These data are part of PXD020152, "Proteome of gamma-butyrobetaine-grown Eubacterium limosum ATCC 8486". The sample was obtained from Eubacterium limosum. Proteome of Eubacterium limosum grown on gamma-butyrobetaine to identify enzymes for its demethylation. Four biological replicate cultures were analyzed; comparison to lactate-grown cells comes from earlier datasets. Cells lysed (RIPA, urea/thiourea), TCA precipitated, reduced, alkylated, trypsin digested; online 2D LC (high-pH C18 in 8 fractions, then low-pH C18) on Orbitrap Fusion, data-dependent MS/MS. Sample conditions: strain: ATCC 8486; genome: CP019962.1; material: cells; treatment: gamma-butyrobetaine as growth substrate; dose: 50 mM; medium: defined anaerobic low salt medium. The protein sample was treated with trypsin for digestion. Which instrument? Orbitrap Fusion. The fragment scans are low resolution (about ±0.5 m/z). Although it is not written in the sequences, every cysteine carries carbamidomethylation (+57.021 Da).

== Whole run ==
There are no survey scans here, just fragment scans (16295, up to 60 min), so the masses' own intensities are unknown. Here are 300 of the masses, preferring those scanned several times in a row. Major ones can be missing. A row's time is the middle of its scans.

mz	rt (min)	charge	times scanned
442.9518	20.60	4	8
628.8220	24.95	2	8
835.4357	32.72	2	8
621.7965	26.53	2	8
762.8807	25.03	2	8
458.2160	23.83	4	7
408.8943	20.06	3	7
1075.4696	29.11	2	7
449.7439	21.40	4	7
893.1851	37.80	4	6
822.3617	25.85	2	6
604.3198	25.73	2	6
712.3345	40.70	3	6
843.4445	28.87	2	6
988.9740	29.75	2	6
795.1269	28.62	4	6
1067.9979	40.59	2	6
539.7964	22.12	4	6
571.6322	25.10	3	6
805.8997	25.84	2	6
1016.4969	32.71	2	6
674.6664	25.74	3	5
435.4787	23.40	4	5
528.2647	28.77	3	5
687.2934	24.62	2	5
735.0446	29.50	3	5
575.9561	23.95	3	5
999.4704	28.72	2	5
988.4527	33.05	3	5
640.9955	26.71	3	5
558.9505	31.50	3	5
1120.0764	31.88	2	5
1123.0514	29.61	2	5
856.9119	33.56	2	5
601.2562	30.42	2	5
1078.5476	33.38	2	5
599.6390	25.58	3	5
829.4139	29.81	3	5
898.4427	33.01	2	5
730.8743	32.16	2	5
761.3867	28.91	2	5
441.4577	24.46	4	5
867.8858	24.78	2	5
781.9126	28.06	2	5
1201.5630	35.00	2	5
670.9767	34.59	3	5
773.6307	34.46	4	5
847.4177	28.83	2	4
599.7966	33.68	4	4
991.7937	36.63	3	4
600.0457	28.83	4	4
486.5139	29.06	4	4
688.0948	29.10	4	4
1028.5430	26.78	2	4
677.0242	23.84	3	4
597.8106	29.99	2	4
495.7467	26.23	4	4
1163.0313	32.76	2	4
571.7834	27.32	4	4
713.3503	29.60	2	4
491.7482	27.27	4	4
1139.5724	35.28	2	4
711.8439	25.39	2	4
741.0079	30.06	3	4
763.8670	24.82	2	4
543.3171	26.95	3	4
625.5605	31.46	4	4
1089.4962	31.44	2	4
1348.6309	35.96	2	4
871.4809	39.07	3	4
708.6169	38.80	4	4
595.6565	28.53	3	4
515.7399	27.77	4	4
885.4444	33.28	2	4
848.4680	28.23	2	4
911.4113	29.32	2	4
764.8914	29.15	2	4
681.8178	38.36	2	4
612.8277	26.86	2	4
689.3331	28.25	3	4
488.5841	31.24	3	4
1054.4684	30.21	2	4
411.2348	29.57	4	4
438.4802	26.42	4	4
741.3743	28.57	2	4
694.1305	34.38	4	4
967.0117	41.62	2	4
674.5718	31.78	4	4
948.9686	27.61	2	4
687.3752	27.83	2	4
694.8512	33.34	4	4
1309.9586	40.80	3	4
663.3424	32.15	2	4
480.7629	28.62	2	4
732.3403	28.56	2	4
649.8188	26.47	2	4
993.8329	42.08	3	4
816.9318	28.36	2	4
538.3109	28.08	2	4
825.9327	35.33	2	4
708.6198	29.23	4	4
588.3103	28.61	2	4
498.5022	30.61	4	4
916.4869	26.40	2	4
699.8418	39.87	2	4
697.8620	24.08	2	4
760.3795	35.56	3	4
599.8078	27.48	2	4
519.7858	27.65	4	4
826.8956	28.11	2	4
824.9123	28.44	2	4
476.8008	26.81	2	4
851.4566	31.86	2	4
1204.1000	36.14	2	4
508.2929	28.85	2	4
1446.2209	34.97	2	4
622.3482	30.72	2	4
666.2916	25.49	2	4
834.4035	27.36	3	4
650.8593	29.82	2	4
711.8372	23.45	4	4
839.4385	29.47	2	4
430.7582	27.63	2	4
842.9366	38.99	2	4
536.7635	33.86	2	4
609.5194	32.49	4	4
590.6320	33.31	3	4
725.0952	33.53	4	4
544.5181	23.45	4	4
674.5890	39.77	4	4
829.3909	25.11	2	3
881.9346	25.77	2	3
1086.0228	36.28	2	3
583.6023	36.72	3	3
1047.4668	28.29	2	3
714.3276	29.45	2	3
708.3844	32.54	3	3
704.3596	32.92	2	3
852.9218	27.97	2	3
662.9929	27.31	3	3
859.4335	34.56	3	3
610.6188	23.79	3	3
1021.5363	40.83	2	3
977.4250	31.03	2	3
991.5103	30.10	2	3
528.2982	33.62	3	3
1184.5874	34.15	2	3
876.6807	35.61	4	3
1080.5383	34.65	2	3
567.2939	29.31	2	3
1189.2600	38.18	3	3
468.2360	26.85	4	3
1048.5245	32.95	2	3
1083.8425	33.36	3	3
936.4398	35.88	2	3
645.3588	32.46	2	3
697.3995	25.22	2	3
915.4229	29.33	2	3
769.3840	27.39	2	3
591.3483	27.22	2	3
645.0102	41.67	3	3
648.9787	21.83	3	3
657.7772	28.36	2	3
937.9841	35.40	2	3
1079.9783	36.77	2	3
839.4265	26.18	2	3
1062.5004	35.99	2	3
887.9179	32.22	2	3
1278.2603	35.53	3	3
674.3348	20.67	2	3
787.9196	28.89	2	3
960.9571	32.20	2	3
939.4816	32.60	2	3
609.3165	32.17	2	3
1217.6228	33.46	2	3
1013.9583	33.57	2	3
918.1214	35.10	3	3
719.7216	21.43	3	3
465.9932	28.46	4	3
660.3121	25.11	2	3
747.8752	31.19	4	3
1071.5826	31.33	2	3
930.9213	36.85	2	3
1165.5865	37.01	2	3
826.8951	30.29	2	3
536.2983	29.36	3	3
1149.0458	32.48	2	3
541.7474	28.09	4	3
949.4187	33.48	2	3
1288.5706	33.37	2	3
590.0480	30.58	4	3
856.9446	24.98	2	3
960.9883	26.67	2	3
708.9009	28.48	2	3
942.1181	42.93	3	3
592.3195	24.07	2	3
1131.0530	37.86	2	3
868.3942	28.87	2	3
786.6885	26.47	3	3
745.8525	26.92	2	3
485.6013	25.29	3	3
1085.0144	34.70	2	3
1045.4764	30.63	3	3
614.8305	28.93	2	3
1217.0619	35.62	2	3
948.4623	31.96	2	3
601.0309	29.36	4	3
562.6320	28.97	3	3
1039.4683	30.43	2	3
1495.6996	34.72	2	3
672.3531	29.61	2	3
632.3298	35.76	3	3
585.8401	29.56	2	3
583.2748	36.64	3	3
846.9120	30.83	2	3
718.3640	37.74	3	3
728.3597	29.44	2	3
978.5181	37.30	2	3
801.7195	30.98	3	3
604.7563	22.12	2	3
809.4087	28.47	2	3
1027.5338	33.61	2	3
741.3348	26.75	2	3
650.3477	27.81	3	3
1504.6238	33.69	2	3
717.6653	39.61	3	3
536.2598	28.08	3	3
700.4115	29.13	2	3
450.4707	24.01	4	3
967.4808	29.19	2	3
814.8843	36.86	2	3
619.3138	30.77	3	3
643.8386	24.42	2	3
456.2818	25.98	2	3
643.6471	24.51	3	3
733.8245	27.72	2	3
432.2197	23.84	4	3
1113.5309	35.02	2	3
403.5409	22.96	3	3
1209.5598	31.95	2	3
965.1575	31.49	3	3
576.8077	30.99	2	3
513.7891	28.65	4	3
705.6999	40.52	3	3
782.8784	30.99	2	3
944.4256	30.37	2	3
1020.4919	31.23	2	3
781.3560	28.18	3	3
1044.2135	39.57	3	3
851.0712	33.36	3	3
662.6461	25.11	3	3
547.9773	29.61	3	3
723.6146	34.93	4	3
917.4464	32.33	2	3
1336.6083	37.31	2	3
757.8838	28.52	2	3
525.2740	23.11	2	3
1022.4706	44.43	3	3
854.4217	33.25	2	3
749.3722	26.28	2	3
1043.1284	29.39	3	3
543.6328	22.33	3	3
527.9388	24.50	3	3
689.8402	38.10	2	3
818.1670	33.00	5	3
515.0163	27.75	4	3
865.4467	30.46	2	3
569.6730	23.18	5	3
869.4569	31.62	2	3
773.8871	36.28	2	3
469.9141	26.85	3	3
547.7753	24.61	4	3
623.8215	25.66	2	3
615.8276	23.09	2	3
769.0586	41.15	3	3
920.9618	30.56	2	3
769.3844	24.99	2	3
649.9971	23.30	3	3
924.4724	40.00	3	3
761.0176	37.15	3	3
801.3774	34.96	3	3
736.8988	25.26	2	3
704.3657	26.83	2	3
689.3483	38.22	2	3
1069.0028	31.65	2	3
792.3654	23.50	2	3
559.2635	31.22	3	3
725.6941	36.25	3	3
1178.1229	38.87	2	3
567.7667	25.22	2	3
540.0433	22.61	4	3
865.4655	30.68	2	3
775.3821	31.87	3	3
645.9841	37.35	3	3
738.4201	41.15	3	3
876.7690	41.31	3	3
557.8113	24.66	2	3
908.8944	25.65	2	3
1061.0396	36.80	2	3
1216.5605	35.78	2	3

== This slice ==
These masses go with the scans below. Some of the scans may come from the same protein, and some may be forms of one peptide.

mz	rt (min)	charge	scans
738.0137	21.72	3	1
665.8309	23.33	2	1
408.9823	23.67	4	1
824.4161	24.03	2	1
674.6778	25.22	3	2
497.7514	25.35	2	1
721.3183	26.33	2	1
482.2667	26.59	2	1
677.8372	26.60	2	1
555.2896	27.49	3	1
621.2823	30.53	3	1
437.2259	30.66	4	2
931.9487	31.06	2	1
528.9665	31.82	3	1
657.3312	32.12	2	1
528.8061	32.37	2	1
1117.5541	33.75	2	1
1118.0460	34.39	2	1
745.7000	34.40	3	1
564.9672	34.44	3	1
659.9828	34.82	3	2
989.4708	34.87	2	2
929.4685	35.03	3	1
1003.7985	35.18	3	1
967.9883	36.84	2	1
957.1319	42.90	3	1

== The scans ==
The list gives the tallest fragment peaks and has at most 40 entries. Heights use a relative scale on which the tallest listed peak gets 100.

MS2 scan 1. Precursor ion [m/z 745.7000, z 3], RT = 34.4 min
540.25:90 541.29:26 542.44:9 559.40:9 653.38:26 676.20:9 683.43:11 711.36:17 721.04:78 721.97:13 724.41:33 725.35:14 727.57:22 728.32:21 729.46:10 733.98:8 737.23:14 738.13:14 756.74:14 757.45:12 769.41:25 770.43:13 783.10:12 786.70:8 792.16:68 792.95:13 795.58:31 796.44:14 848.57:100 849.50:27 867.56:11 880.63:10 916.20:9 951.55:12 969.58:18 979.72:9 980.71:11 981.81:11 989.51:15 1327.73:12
Hits:
1. VCPVEAITVEN[Deamidated]NLAAIDYDK - about even
2. VCPVEAITVENN[Deamidated]LAAIDYDK - about even
Same sequence; the site is what is uncertain.
Source protein: Ion-translocating oxidoreductase complex subunit B (rnfB, A0AAC9QY06)
Fragment matches (first sequence): [(540.25, "y4"), (653.38, "y5"), (724.41, "y6"), (795.58, "y7"), (683.43, "y12²⁺"), (733.98, "y13²⁺"), (769.41, "b7"), (969.58, "b9"), (1327.73, "b12"), (721.04, "b13²⁺"), (756.74, "b14²⁺"), (792.16, "b15²⁺"), (848.57, "b16²⁺"), (979.72, "y18-H2O²⁺"), (951.55, "b9-H2O"), (783.10, "b15-H2O²⁺"), (541.29, "y4 iso1"), (725.35, "y6 iso1"), (770.43, "b7 iso1"), (796.44, "y7 iso1")]

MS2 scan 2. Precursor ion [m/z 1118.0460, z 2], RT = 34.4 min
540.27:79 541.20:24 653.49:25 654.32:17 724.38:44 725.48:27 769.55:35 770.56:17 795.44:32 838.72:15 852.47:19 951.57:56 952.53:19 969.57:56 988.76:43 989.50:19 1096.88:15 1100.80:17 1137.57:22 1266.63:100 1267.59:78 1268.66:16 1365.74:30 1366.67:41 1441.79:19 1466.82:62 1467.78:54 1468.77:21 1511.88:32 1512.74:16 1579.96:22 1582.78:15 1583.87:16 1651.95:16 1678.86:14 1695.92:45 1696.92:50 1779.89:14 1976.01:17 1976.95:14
Hits:
1. VCPVEAITVENN[Deamidated]LAAIDYDK - about even
2. VCPVEAITVEN[Deamidated]NLAAIDYDK - about even
Same sequence; the site is what is uncertain.
Source protein: Ion-translocating oxidoreductase complex subunit B (rnfB, A0AAC9QY06)
Fragment matches (first sequence): [(540.27, "y4"), (653.49, "y5"), (724.38, "y6"), (795.44, "y7"), (1137.57, "y10"), (1266.63, "y11"), (1365.74, "y12"), (1466.82, "y13"), (1579.96, "y14"), (1779.89, "y16"), (1976.01, "y18"), (988.76, "y18²⁺"), (769.55, "b7"), (969.57, "b9"), (1511.88, "b14"), (1582.78, "b15"), (1695.92, "b16"), (852.47, "b8-H2O"), (951.57, "b9-H2O"), (1678.86, "b16-NH3"), (541.20, "y4 iso1"), (725.48, "y6 iso1"), (770.56, "b7 iso1"), (952.53, "b9-H2O iso1"), (1267.59, "y11 iso1"), (1467.78, "y13 iso1"), (1512.74, "b14 iso1"), (1583.87, "b15 iso1"), (1696.92, "b16 iso1"), (1976.95, "y18 iso1")]

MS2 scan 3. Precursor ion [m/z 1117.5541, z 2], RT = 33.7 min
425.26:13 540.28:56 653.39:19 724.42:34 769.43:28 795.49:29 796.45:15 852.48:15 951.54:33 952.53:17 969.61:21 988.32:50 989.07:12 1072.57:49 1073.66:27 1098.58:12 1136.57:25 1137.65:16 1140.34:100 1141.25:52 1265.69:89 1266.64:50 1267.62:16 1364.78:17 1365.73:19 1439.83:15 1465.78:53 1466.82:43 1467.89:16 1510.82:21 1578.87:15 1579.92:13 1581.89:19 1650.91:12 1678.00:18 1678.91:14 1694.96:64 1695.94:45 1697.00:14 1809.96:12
Hits:
1. VCPVEAITVENNLAAIDYDK - almost certain
Source protein: Ion-translocating oxidoreductase complex subunit B (rnfB, A0AAC9QY06)
Fragment matches: [(425.26, "y3"), (540.28, "y4"), (653.39, "y5"), (724.42, "y6"), (795.49, "y7"), (1136.57, "y10"), (1265.69, "y11"), (1364.78, "y12"), (1465.78, "y13"), (1578.87, "y14"), (988.32, "y18²⁺"), (769.43, "b7"), (969.61, "b9"), (1098.58, "b10"), (1439.83, "b13"), (1510.82, "b14"), (1581.89, "b15"), (1694.96, "b16"), (1809.96, "b17"), (852.48, "b8-H2O"), (951.54, "b9-H2O"), (1678.00, "b16-NH3"), (796.45, "y7 iso1"), (952.53, "b9-H2O iso1"), (1137.65, "y10 iso1"), (1266.64, "y11 iso1"), (1466.82, "y13 iso1"), (1579.92, "y14 iso1"), (1678.91, "b16-NH3 iso1"), (1695.94, "b16 iso1")]

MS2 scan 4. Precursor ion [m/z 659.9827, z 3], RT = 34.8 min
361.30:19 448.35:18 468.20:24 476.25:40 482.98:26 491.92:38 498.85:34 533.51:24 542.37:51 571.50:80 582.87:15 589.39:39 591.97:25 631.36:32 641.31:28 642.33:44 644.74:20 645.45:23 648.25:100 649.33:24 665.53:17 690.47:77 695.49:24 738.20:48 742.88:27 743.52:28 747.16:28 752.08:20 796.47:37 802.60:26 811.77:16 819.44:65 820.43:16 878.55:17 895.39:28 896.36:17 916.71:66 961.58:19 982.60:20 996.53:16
Hits:
1. ENLEYFVTYETIDDVK - almost certain
Source protein: inorganic diphosphatase (B2M23_08255, A0AAC9W335)
Fragment matches: [(361.30, "y3"), (476.25, "y4"), (589.39, "y5"), (690.47, "y6"), (819.44, "y7"), (982.60, "y8"), (491.92, "y8²⁺"), (542.37, "y9²⁺"), (591.97, "y10²⁺"), (665.53, "y11²⁺"), (747.16, "y12²⁺"), (811.77, "y13²⁺"), (796.47, "b6"), (895.39, "b7"), (996.53, "b8"), (498.85, "b8²⁺"), (644.74, "b10²⁺"), (695.49, "b11²⁺"), (752.08, "b12²⁺"), (916.71, "b15²⁺"), (582.87, "y10-H2O²⁺"), (468.20, "b4-H2O"), (631.36, "b5-H2O"), (571.50, "b9-H2O²⁺"), (742.88, "b12-H2O²⁺"), (820.43, "y7 iso1"), (896.36, "b7 iso1")]

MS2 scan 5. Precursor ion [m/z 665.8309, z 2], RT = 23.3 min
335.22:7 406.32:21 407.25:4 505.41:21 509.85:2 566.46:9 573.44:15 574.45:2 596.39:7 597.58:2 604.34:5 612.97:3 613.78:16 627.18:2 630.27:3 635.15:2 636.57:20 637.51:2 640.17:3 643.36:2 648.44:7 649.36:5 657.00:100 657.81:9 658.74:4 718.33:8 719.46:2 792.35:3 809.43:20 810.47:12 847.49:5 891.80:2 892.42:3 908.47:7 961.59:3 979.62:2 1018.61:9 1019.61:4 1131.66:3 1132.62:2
Hits:
1. QALGNENVVACR - almost certain
Source protein: inorganic diphosphatase (B2M23_08255, A0AAC9W335)
Fragment matches: [(335.22, "y2"), (406.32, "y3"), (505.41, "y4"), (604.34, "y5"), (718.33, "y6"), (847.49, "y7"), (961.59, "y8"), (1018.61, "y9"), (1131.66, "y10"), (566.46, "y10²⁺"), (596.39, "b6-NH3"), (809.43, "b8-NH3"), (908.47, "b9-NH3"), (979.62, "b10-NH3"), (657.00, "precursor-H2O²⁺"), (407.25, "y3 iso1"), (597.58, "b6-NH3 iso1"), (719.46, "y6 iso1"), (810.47, "b8-NH3 iso1"), (1019.61, "y9 iso1"), (1132.62, "y10 iso1")]

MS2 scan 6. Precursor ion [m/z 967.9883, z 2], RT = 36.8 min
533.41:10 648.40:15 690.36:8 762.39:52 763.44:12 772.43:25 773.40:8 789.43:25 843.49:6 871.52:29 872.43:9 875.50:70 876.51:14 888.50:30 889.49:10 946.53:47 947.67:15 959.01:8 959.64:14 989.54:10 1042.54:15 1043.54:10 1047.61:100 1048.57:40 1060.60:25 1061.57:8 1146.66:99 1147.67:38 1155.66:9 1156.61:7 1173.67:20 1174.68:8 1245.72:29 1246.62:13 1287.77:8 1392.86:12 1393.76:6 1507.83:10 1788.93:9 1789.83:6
Hits:
1. LNAEDFVVTALNDGSLEK - almost certain
Source protein: inorganic diphosphatase (B2M23_08255, A0AAC9W335)
Fragment matches: [(533.41, "y5"), (648.40, "y6"), (762.39, "y7"), (875.50, "y8"), (946.53, "y9"), (1047.61, "y10"), (1146.66, "y11"), (1245.72, "y12"), (1392.86, "y13"), (1507.83, "y14"), (690.36, "b6"), (789.43, "b7"), (888.50, "b8"), (989.54, "b9"), (1060.60, "b10"), (1173.67, "b11"), (1287.77, "b12"), (1788.93, "b17"), (772.43, "b7-NH3"), (871.52, "b8-NH3"), (1042.54, "b10-H2O"), (1155.66, "b11-H2O"), (959.01, "precursor-H2O²⁺"), (763.44, "y7 iso1"), (773.40, "b7-NH3 iso1"), (872.43, "b8-NH3 iso1"), (876.51, "y8 iso1"), (889.49, "b8 iso1"), (947.67, "y9 iso1"), (1048.57, "y10 iso1"), (1061.57, "b10 iso1"), (1147.67, "y11 iso1"), (1174.68, "b11 iso1"), (1246.62, "y12 iso1"), (1393.76, "y13 iso1"), (1789.83, "b17 iso1")]

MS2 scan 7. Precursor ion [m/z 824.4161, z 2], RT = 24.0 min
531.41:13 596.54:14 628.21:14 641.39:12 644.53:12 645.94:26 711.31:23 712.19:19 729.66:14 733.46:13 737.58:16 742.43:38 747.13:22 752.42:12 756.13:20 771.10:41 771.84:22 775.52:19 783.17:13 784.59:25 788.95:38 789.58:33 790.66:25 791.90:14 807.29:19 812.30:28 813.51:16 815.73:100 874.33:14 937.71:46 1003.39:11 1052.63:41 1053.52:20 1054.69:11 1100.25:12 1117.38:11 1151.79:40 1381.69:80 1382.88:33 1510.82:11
Hits:
1. HETEVDYKDVATLK - almost certain
Source protein: Small ribosomal subunit protein bS18 (rpsR, A0A0U3G3L8)
Fragment matches: [(531.41, "y5"), (937.71, "y8"), (1052.63, "y9"), (1151.79, "y10"), (1381.69, "y12"), (1510.82, "y13"), (756.13, "y13²⁺"), (596.54, "b5"), (711.31, "b6"), (874.33, "b7"), (1117.38, "b9"), (644.53, "b11²⁺"), (747.13, "y13-H2O²⁺"), (815.73, "precursor-H2O²⁺"), (1053.52, "y9 iso1"), (1382.88, "y12 iso1")]

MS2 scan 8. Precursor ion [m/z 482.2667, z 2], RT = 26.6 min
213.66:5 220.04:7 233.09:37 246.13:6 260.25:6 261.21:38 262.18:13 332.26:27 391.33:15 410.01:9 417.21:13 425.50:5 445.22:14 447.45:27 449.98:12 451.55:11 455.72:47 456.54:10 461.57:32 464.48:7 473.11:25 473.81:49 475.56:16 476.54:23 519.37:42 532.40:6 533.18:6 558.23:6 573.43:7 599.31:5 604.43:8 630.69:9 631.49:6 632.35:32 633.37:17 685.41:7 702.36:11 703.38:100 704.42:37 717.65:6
Hits:
1. LFAIQESR - almost certain
Source protein: Uncharacterized protein (B2M23_14830, A0AAC9W442)
Fragment matches: [(262.18, "y2"), (391.33, "y3"), (519.37, "y4"), (260.25, "y4²⁺"), (632.35, "y5"), (703.38, "y6"), (261.21, "b2"), (332.26, "b3"), (445.22, "b4"), (573.43, "b5"), (702.36, "b6"), (233.09, "a2"), (473.11, "precursor-H2O²⁺"), (633.37, "y5 iso1"), (704.42, "y6 iso1")]

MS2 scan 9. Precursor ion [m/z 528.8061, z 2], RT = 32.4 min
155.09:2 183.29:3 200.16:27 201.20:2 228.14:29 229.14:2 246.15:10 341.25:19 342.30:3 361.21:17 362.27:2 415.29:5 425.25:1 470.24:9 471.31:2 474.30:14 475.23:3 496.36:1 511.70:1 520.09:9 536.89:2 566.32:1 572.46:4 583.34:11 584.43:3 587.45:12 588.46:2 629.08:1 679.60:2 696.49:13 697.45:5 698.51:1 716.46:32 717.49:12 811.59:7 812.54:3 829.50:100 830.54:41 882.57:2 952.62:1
Hits:
1. NIIEILDAR - almost certain
Source protein: inorganic diphosphatase (B2M23_08255, A0AAC9W335)
Fragment matches: [(246.15, "y2"), (361.21, "y3"), (474.30, "y4"), (587.45, "y5"), (716.46, "y6"), (829.50, "y7"), (415.29, "y7²⁺"), (228.14, "b2"), (341.25, "b3"), (470.24, "b4"), (583.34, "b5"), (696.49, "b6"), (882.57, "b8"), (566.32, "b5-NH3"), (200.16, "a2"), (520.09, "precursor-H2O²⁺"), (362.27, "y3 iso1"), (471.31, "b4 iso1"), (475.23, "y4 iso1"), (584.43, "b5 iso1"), (588.46, "y5 iso1"), (697.45, "b6 iso1"), (717.49, "y6 iso1"), (830.54, "y7 iso1")]

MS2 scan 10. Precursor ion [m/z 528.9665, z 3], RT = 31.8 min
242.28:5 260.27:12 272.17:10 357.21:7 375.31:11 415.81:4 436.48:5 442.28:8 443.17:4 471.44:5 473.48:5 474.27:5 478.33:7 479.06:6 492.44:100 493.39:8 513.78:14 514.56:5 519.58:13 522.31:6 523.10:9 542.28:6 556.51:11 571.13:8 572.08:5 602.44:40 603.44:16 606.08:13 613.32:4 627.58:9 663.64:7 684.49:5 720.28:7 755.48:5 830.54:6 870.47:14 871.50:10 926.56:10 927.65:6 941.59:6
Hits:
1. KIAEELADIAGVDLK - almost certain
Source protein: inorganic diphosphatase (B2M23_08255, A0AAC9W335)
Fragment matches: [(260.27, "y2"), (375.31, "y3"), (474.27, "y4"), (602.44, "y6"), (830.54, "y8"), (415.81, "y8²⁺"), (442.28, "b4"), (684.49, "b6"), (755.48, "b7"), (870.47, "b8"), (492.44, "b9²⁺"), (556.51, "b11²⁺"), (606.08, "b12²⁺"), (357.21, "y3-H2O"), (523.10, "precursor-H2O³⁺"), (603.44, "y6 iso1")]

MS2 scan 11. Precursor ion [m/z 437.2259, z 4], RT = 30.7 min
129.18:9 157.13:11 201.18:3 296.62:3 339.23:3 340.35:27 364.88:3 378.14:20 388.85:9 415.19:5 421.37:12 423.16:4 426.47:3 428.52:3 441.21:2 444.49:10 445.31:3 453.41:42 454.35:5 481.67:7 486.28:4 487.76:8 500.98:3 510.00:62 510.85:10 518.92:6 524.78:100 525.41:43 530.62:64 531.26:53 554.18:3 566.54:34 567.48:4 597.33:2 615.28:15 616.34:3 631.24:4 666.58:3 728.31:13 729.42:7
Hits:
1. GVEEAEIIEVIDHHR - almost certain
Source protein: inorganic diphosphatase (B2M23_08255, A0AAC9W335)
Fragment matches: [(339.23, "y5²⁺"), (388.85, "y6²⁺"), (453.41, "y7²⁺"), (510.00, "y8²⁺"), (340.35, "y8³⁺"), (566.54, "y9²⁺"), (378.14, "y9³⁺"), (666.58, "y11²⁺"), (530.62, "y13³⁺"), (415.19, "b4"), (486.28, "b5"), (615.28, "b6"), (728.31, "b7"), (364.88, "b7²⁺"), (421.37, "b8²⁺"), (524.78, "b14³⁺"), (597.33, "b6-H2O"), (129.18, "a2"), (157.13, "b2 or y1-H2O"), (444.49, "y7-H2O²⁺ or y11³⁺"), (616.34, "b6 iso1"), (729.42, "b7 iso1")]

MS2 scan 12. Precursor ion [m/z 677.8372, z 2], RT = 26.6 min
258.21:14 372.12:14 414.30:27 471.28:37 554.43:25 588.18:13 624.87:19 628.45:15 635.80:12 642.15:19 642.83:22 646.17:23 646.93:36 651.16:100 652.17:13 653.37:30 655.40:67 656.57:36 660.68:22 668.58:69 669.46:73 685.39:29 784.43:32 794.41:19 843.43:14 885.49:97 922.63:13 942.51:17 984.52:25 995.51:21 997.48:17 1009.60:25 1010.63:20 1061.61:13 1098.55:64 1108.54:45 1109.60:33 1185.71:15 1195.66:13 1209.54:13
Hits:
1. VM[Oxidation]VSQINTGDFK - almost certain
Source protein: inorganic diphosphatase (B2M23_08255, A0AAC9W335)
Fragment matches: [(794.41, "y7"), (922.63, "y8"), (1009.60, "y9"), (1108.54, "y10"), (628.45, "y11²⁺"), (1061.61, "b10"), (668.58, "precursor-H2O²⁺"), (1010.63, "y9 iso1"), (1109.60, "y10 iso1")]

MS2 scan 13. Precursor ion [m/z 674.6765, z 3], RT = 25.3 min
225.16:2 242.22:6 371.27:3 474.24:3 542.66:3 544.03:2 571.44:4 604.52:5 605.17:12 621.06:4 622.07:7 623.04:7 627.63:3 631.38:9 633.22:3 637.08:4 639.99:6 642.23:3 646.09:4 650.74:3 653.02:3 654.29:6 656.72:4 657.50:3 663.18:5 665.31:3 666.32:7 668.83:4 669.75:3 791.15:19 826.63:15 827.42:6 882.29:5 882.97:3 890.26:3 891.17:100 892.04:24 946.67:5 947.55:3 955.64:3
Hits:
1. IQEAGAVLVGGHSVDDTEPK - highly likely
Source protein: Selenide, water dikinase (selD, A0ABT5UQ96)
Fragment matches: [(474.24, "y4"), (542.66, "y10²⁺"), (621.06, "y12²⁺"), (791.15, "y16²⁺"), (826.63, "y17²⁺"), (891.17, "y18²⁺"), (242.22, "b2"), (371.27, "b3"), (225.16, "b2-NH3"), (631.38, "y19-H2O³⁺ or y19-NH3³⁺")]

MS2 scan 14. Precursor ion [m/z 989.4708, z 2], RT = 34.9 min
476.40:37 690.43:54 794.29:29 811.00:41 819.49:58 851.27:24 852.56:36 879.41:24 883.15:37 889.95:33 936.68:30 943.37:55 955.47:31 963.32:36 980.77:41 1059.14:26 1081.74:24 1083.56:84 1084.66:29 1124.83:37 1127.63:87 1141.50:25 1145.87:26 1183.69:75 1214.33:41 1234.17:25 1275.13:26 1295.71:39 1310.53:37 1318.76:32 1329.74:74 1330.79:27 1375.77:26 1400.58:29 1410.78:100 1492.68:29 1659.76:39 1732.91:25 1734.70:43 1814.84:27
The same neutral mass as scan 4, in a different charge state and at about the same time. Recurring here: scan 4's y4, y6 and y7.
Hits:
1. ENLEYFVTYETIDDVK - almost certain
Source protein: inorganic diphosphatase (B2M23_08255, A0AAC9W335)
Fragment matches: [(476.40, "y4"), (690.43, "y6"), (819.49, "y7"), (1083.56, "y9"), (1329.74, "y11"), (1492.68, "y12"), (1732.91, "b14"), (1141.50, "b9-H2O"), (1814.84, "b15-NH3"), (980.77, "precursor-H2O²⁺"), (1084.66, "y9 iso1"), (1330.79, "y11 iso1")]

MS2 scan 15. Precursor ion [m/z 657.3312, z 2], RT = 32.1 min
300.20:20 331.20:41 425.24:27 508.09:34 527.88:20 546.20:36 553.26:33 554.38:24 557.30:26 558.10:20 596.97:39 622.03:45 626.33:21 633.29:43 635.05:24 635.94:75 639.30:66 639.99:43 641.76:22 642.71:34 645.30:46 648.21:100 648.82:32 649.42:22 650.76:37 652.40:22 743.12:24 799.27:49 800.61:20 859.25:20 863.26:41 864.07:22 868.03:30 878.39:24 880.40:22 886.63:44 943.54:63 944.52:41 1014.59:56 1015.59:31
Hits:
1. EAVAGSFVQFMK - almost certain
Source protein: Uncharacterized protein (B2M23_14830, A0AAC9W442)
Fragment matches: [(425.24, "y3"), (553.26, "y4"), (652.40, "y5"), (799.27, "y6"), (886.63, "y7"), (943.54, "y8"), (1014.59, "y9"), (508.09, "y9²⁺"), (557.30, "y10²⁺"), (300.20, "b3"), (648.21, "precursor-H2O²⁺"), (944.52, "y8 iso1"), (1015.59, "y9 iso1")]

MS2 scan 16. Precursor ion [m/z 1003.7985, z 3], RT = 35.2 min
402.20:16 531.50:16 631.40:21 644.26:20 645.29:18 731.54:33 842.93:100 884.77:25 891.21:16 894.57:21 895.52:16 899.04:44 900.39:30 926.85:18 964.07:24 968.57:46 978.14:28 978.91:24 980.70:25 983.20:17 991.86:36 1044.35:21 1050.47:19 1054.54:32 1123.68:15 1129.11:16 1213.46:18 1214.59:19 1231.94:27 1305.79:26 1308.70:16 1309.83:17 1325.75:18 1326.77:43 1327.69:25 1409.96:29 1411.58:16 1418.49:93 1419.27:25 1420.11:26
Hits:
1. LTSVFDDNASYIGTGDGEICYSLEQVR - highly likely
Source protein: GGDEF domain-containing protein (B2M23_16865, A0AAC9QWP2)
Fragment matches: [(402.20, "y3"), (531.50, "y4"), (644.26, "y5"), (731.54, "y6"), (894.57, "y7"), (1054.54, "y8"), (899.04, "y16²⁺"), (980.70, "y17²⁺"), (1231.94, "y22²⁺"), (1050.47, "b10"), (1213.46, "b11"), (1326.77, "b12"), (1418.49, "b26²⁺"), (1308.70, "b12-H2O"), (1327.69, "b12 iso1")]

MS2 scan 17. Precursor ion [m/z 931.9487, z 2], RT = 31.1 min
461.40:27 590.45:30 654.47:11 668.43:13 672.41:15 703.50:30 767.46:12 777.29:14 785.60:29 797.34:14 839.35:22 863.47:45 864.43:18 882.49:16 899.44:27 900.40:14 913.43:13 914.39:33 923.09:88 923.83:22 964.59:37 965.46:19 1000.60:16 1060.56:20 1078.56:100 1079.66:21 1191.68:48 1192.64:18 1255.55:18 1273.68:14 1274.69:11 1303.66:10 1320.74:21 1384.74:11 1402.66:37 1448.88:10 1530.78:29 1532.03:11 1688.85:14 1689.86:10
Hits:
1. VSVEQEINTCLEQGTR - almost certain
Source protein: GGDEF domain-containing protein (B2M23_16865, A0AAC9QWP2)
Fragment matches: [(461.40, "y4"), (590.45, "y5"), (703.50, "y6"), (863.47, "y7"), (964.59, "y8"), (1078.56, "y9"), (1191.68, "y10"), (1320.74, "y11"), (1448.88, "y12"), (672.41, "b6"), (785.60, "b7"), (899.44, "b8"), (1000.60, "b9"), (1273.68, "b11"), (1402.66, "b12"), (1530.78, "b13"), (1688.85, "b15"), (1060.56, "y9-H2O"), (1303.66, "y11-NH3"), (654.47, "b6-H2O"), (767.46, "b7-H2O"), (1384.74, "b12-H2O"), (882.49, "b8-NH3 or y15²⁺"), (923.09, "precursor-H2O²⁺"), (864.43, "y7 iso1"), (900.40, "b8 iso1"), (965.46, "y8 iso1"), (1079.66, "y9 iso1"), (1192.64, "y10 iso1"), (1274.69, "b11 iso1"), (1689.86, "b15 iso1")]

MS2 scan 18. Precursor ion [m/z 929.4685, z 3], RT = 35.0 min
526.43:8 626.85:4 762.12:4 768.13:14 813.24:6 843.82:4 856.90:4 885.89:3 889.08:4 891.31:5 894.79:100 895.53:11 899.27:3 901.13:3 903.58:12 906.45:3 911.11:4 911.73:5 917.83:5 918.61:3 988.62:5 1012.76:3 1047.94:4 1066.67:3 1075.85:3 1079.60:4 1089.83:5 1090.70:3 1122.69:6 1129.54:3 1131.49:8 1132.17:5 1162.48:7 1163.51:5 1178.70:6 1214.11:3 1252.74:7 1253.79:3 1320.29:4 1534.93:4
Hits:
1. IIGEIPYDYVTGNVYTN[Deamidated]TELVAGQR - more likely than not
Source protein: inorganic diphosphatase (B2M23_08255, A0AAC9W335), if the peptide is right
Fragment matches: [(988.62, "y9"), (1252.74, "y11"), (762.12, "y14²⁺"), (526.43, "b5"), (1534.93, "b14"), (768.13, "b14²⁺"), (1214.11, "b22²⁺"), (1253.79, "y11 iso1")]

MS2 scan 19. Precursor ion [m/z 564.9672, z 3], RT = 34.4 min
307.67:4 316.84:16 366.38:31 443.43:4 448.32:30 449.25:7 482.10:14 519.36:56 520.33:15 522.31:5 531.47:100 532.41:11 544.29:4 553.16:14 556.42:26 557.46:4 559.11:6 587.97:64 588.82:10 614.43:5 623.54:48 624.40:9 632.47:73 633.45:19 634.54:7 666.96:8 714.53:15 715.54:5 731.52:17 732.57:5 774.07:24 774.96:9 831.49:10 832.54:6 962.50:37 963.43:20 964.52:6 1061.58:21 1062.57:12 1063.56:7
Hits:
1. FPVVSEDGMVLASITK - highly likely
Source protein: inorganic diphosphatase (B2M23_08255, A0AAC9W335)
Fragment matches: [(448.32, "y4"), (519.36, "y5"), (632.47, "y6"), (316.84, "y6²⁺"), (731.52, "y7"), (366.38, "y7²⁺"), (443.43, "b4"), (831.49, "b8"), (962.50, "b9"), (482.10, "b9²⁺"), (1061.58, "b10"), (531.47, "b10²⁺"), (587.97, "b11²⁺"), (623.54, "b12²⁺"), (774.07, "b15²⁺"), (522.31, "b10-H2O²⁺"), (714.53, "y7-NH3 or b14-H2O²⁺"), (559.11, "precursor-H2O³⁺"), (449.25, "y4 iso1"), (520.33, "y5 iso1"), (633.45, "y6 iso1"), (732.57, "y7 iso1"), (832.54, "b8 iso1"), (963.43, "b9 iso1"), (1062.57, "b10 iso1")]

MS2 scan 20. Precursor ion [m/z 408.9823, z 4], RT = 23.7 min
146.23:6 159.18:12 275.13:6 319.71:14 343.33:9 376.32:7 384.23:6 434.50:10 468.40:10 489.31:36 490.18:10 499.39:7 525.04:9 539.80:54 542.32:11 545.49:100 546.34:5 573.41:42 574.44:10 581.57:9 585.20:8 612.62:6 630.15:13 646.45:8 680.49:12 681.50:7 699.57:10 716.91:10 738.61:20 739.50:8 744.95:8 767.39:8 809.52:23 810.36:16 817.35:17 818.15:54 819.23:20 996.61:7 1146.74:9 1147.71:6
Hits: unknown

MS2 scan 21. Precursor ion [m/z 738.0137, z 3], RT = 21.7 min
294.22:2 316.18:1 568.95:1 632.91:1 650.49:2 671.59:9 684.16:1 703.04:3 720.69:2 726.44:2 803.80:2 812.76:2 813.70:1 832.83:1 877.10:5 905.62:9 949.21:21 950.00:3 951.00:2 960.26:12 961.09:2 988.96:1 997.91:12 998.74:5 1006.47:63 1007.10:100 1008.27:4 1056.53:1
Hits:
1. TVDSGEEQTENEKDKVEFK - almost certain
Source protein: Ion-translocating oxidoreductase complex subunit B (rnfB, A0AAC9QY06)
Fragment matches: [(877.10, "y14²⁺"), (905.62, "y15²⁺"), (949.21, "y16²⁺"), (1006.47, "y17²⁺"), (671.59, "y17³⁺"), (960.26, "b17²⁺"), (997.91, "y17-H2O²⁺ or y17-NH3²⁺")]

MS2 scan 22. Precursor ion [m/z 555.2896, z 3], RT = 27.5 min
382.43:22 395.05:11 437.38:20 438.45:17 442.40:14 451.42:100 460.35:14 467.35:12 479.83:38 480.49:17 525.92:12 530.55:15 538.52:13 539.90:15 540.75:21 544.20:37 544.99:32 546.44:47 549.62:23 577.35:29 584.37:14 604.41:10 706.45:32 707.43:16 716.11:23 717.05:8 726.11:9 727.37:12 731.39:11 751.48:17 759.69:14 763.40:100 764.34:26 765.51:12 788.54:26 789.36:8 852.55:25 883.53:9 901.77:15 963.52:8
Hits:
1. KLAEAAFGIGEN[Deamidated]DISK - highly likely
Source protein: inorganic diphosphatase (B2M23_08255, A0AAC9W335)
Fragment matches: [(577.35, "y5"), (706.45, "y6"), (763.40, "y7"), (382.43, "y7²⁺"), (467.35, "y9²⁺"), (442.40, "b4"), (584.37, "b6"), (788.54, "b8"), (395.05, "b8²⁺"), (451.42, "b9²⁺"), (479.83, "b10²⁺"), (544.20, "b11²⁺"), (716.11, "b14²⁺"), (759.69, "b15²⁺ or y15-H2O²⁺"), (549.62, "precursor-H2O³⁺"), (707.43, "y6 iso1"), (764.34, "y7 iso1"), (789.36, "b8 iso1")]

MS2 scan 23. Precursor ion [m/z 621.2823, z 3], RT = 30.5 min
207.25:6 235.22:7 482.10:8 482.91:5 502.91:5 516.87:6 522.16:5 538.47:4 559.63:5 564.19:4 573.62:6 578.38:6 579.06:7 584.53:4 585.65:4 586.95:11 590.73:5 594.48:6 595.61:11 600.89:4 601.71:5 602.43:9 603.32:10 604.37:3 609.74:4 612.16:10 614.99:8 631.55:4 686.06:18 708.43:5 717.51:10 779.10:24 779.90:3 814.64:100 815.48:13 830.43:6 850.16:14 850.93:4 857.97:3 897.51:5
Hits:
1. YAAWGHSCVIDPWGDK - almost certain
Source protein: Carbon-nitrogen hydrolase family protein (PTZ04_08445, A0ABT5UQQ3)
Fragment matches: [(602.43, "y5"), (717.51, "y6"), (830.43, "y7"), (686.06, "y12²⁺"), (779.10, "y13²⁺"), (814.64, "y14²⁺"), (850.16, "y15²⁺"), (235.22, "b2"), (516.87, "b9²⁺"), (573.62, "b10²⁺"), (207.25, "a2")]

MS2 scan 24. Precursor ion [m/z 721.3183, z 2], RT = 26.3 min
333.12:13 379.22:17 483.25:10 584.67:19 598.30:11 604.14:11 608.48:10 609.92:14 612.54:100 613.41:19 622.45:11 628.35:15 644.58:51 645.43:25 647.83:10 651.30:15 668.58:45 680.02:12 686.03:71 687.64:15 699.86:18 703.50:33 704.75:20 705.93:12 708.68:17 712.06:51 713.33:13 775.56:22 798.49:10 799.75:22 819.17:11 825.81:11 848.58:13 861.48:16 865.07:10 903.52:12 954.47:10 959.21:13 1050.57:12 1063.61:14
Hits:
1. FACCQMPLTADK - almost certain
Source protein: Carbon-nitrogen hydrolase family protein (PTZ04_08445, A0ABT5UQQ3)
Fragment matches: [(333.12, "y3"), (644.58, "y6"), (775.56, "y7"), (903.52, "y8"), (1063.61, "y9"), (612.54, "y10²⁺"), (379.22, "b3"), (798.49, "b6"), (712.06, "precursor-H2O²⁺"), (645.43, "y6 iso1")]

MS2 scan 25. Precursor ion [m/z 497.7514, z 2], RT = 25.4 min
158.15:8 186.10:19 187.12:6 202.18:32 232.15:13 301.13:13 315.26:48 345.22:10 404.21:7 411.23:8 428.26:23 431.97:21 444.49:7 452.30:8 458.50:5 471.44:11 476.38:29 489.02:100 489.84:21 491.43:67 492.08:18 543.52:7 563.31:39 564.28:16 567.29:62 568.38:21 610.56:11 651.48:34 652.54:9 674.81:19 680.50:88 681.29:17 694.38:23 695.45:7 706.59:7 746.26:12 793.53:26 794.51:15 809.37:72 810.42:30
Hits:
1. SNLLDYNR - almost certain
Source protein: inorganic diphosphatase (B2M23_08255, A0AAC9W335)
Fragment matches: [(452.30, "y3"), (567.29, "y4"), (680.50, "y5"), (793.53, "y6"), (202.18, "b2"), (315.26, "b3"), (428.26, "b4"), (543.52, "b5"), (706.59, "b6"), (158.15, "y1-NH3"), (411.23, "b4-NH3"), (489.02, "precursor-H2O²⁺"), (568.38, "y4 iso1"), (794.51, "y6 iso1")]

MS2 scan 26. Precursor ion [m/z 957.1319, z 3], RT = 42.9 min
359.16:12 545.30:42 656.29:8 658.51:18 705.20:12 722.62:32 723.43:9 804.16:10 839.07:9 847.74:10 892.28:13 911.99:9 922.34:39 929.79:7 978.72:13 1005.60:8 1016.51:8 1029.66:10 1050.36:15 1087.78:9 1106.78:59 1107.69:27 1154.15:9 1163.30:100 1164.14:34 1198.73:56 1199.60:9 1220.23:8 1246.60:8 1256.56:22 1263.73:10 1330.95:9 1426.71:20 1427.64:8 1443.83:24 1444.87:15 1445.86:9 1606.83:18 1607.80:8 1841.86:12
Hits:
1. LPGVFPEEFADQIYSFEELIADDPK - highly likely
Source protein: Uncharacterized protein (B2M23_14830, A0AAC9W442)
Fragment matches: [(359.16, "y3"), (545.30, "y5"), (658.51, "y6"), (1029.66, "y9"), (1263.73, "y11"), (1426.71, "y12"), (892.28, "y15²⁺"), (1016.51, "b9"), (1087.78, "b10"), (1443.83, "b13"), (722.62, "b13²⁺"), (1606.83, "b14"), (804.16, "b14²⁺"), (847.74, "b15²⁺"), (1050.36, "b18²⁺"), (1106.78, "b19²⁺"), (1163.30, "b20²⁺"), (1198.73, "b21²⁺"), (1256.56, "b22²⁺"), (1246.60, "y11-NH3"), (911.99, "b16-H2O²⁺"), (1154.15, "b20-H2O²⁺"), (1427.64, "y12 iso1"), (1444.87, "b13 iso1"), (1607.80, "b14 iso1")]

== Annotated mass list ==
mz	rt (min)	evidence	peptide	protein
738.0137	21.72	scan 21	TVDSGEEQTENEKDKVEFK	rnfB
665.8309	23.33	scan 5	QALGNENVVACR	inorganic diphosphatase (A0AAC9W335)
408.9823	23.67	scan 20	unlabelled	-
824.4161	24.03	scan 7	HETEVDYKDVATLK	rpsR
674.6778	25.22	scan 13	IQEAGAVLVGGHSVDDTEPK	selD
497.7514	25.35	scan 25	SNLLDYNR	inorganic diphosphatase (A0AAC9W335)
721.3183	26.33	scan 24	FACCQMPLTADK	Carbon-nitrogen hydrolase family protein (A0ABT5UQQ3)
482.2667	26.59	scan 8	LFAIQESR	Uncharacterized protein (A0AAC9W442)
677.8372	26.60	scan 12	VM[Oxidation]VSQINTGDFK	inorganic diphosphatase (A0AAC9W335)
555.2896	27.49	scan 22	KLAEAAFGIGEN[Deamidated]DISK	inorganic diphosphatase (A0AAC9W335)
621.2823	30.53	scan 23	YAAWGHSCVIDPWGDK	Carbon-nitrogen hydrolase family protein (A0ABT5UQQ3)
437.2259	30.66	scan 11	GVEEAEIIEVIDHHR	inorganic diphosphatase (A0AAC9W335)
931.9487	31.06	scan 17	VSVEQEINTCLEQGTR	GGDEF domain-containing protein (A0AAC9QWP2)
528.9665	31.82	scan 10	KIAEELADIAGVDLK	inorganic diphosphatase (A0AAC9W335)
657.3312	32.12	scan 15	EAVAGSFVQFMK	Uncharacterized protein (A0AAC9W442)
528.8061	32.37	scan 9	NIIEILDAR	inorganic diphosphatase (A0AAC9W335)
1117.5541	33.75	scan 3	VCPVEAITVENNLAAIDYDK	rnfB
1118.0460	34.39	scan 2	VCPVEAITVENN[Deamidated]LAAIDYDK (site uncertain)	rnfB
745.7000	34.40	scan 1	VCPVEAITVEN[Deamidated]NLAAIDYDK (site uncertain)	rnfB
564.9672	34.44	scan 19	FPVVSEDGMVLASITK	inorganic diphosphatase (A0AAC9W335)
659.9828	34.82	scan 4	ENLEYFVTYETIDDVK	inorganic diphosphatase (A0AAC9W335)
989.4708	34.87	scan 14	ENLEYFVTYETIDDVK	inorganic diphosphatase (A0AAC9W335)
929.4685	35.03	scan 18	IIGEIPYDYVTGNVYTN[Deamidated]TELVAGQR (uncertain)	inorganic diphosphatase (A0AAC9W335), if the peptide is right
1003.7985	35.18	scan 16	LTSVFDDNASYIGTGDGEICYSLEQVR	GGDEF domain-containing protein (A0AAC9QWP2)
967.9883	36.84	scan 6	LNAEDFVVTALNDGSLEK	inorganic diphosphatase (A0AAC9W335)
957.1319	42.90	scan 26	LPGVFPEEFADQIYSFEELIADDPK	Uncharacterized protein (A0AAC9W442)

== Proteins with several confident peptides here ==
- Scans 1, 2, 3 and 21: 2 peptides of Ion-translocating oxidoreductase complex subunit B (rnfB, A0AAC9QY06). These scans cover residues 226-245 and 324-342 of its 347 residues.
- Scans 4, 5, 6, 9, 10, 11, 12, 14, 19, 22 and 25: 10 peptides of inorganic diphosphatase (B2M23_08255, A0AAC9W335). These scans cover residues 29-40, 142-150, 176-193, 250-265, 276-299, 316-330, 395-409, 445-456 and 503-518 of its 540 residues. Scan 18 may belong here too.
- Scans 8, 15 and 26: 3 peptides of Uncharacterized protein (B2M23_14830, A0AAC9W442). These scans cover residues 131-155, 270-277 and 343-354 of its 398 residues.
- Scans 16 and 17: 2 peptides of GGDEF domain-containing protein (B2M23_16865, A0AAC9QWP2). These scans cover residues 28-54 and 179-194 of its 324 residues.
- Scans 23 and 24: 2 peptides of Carbon-nitrogen hydrolase family protein (PTZ04_08445, A0ABT5UQQ3). These scans cover residues 5-16 and 215-230 of its 274 residues.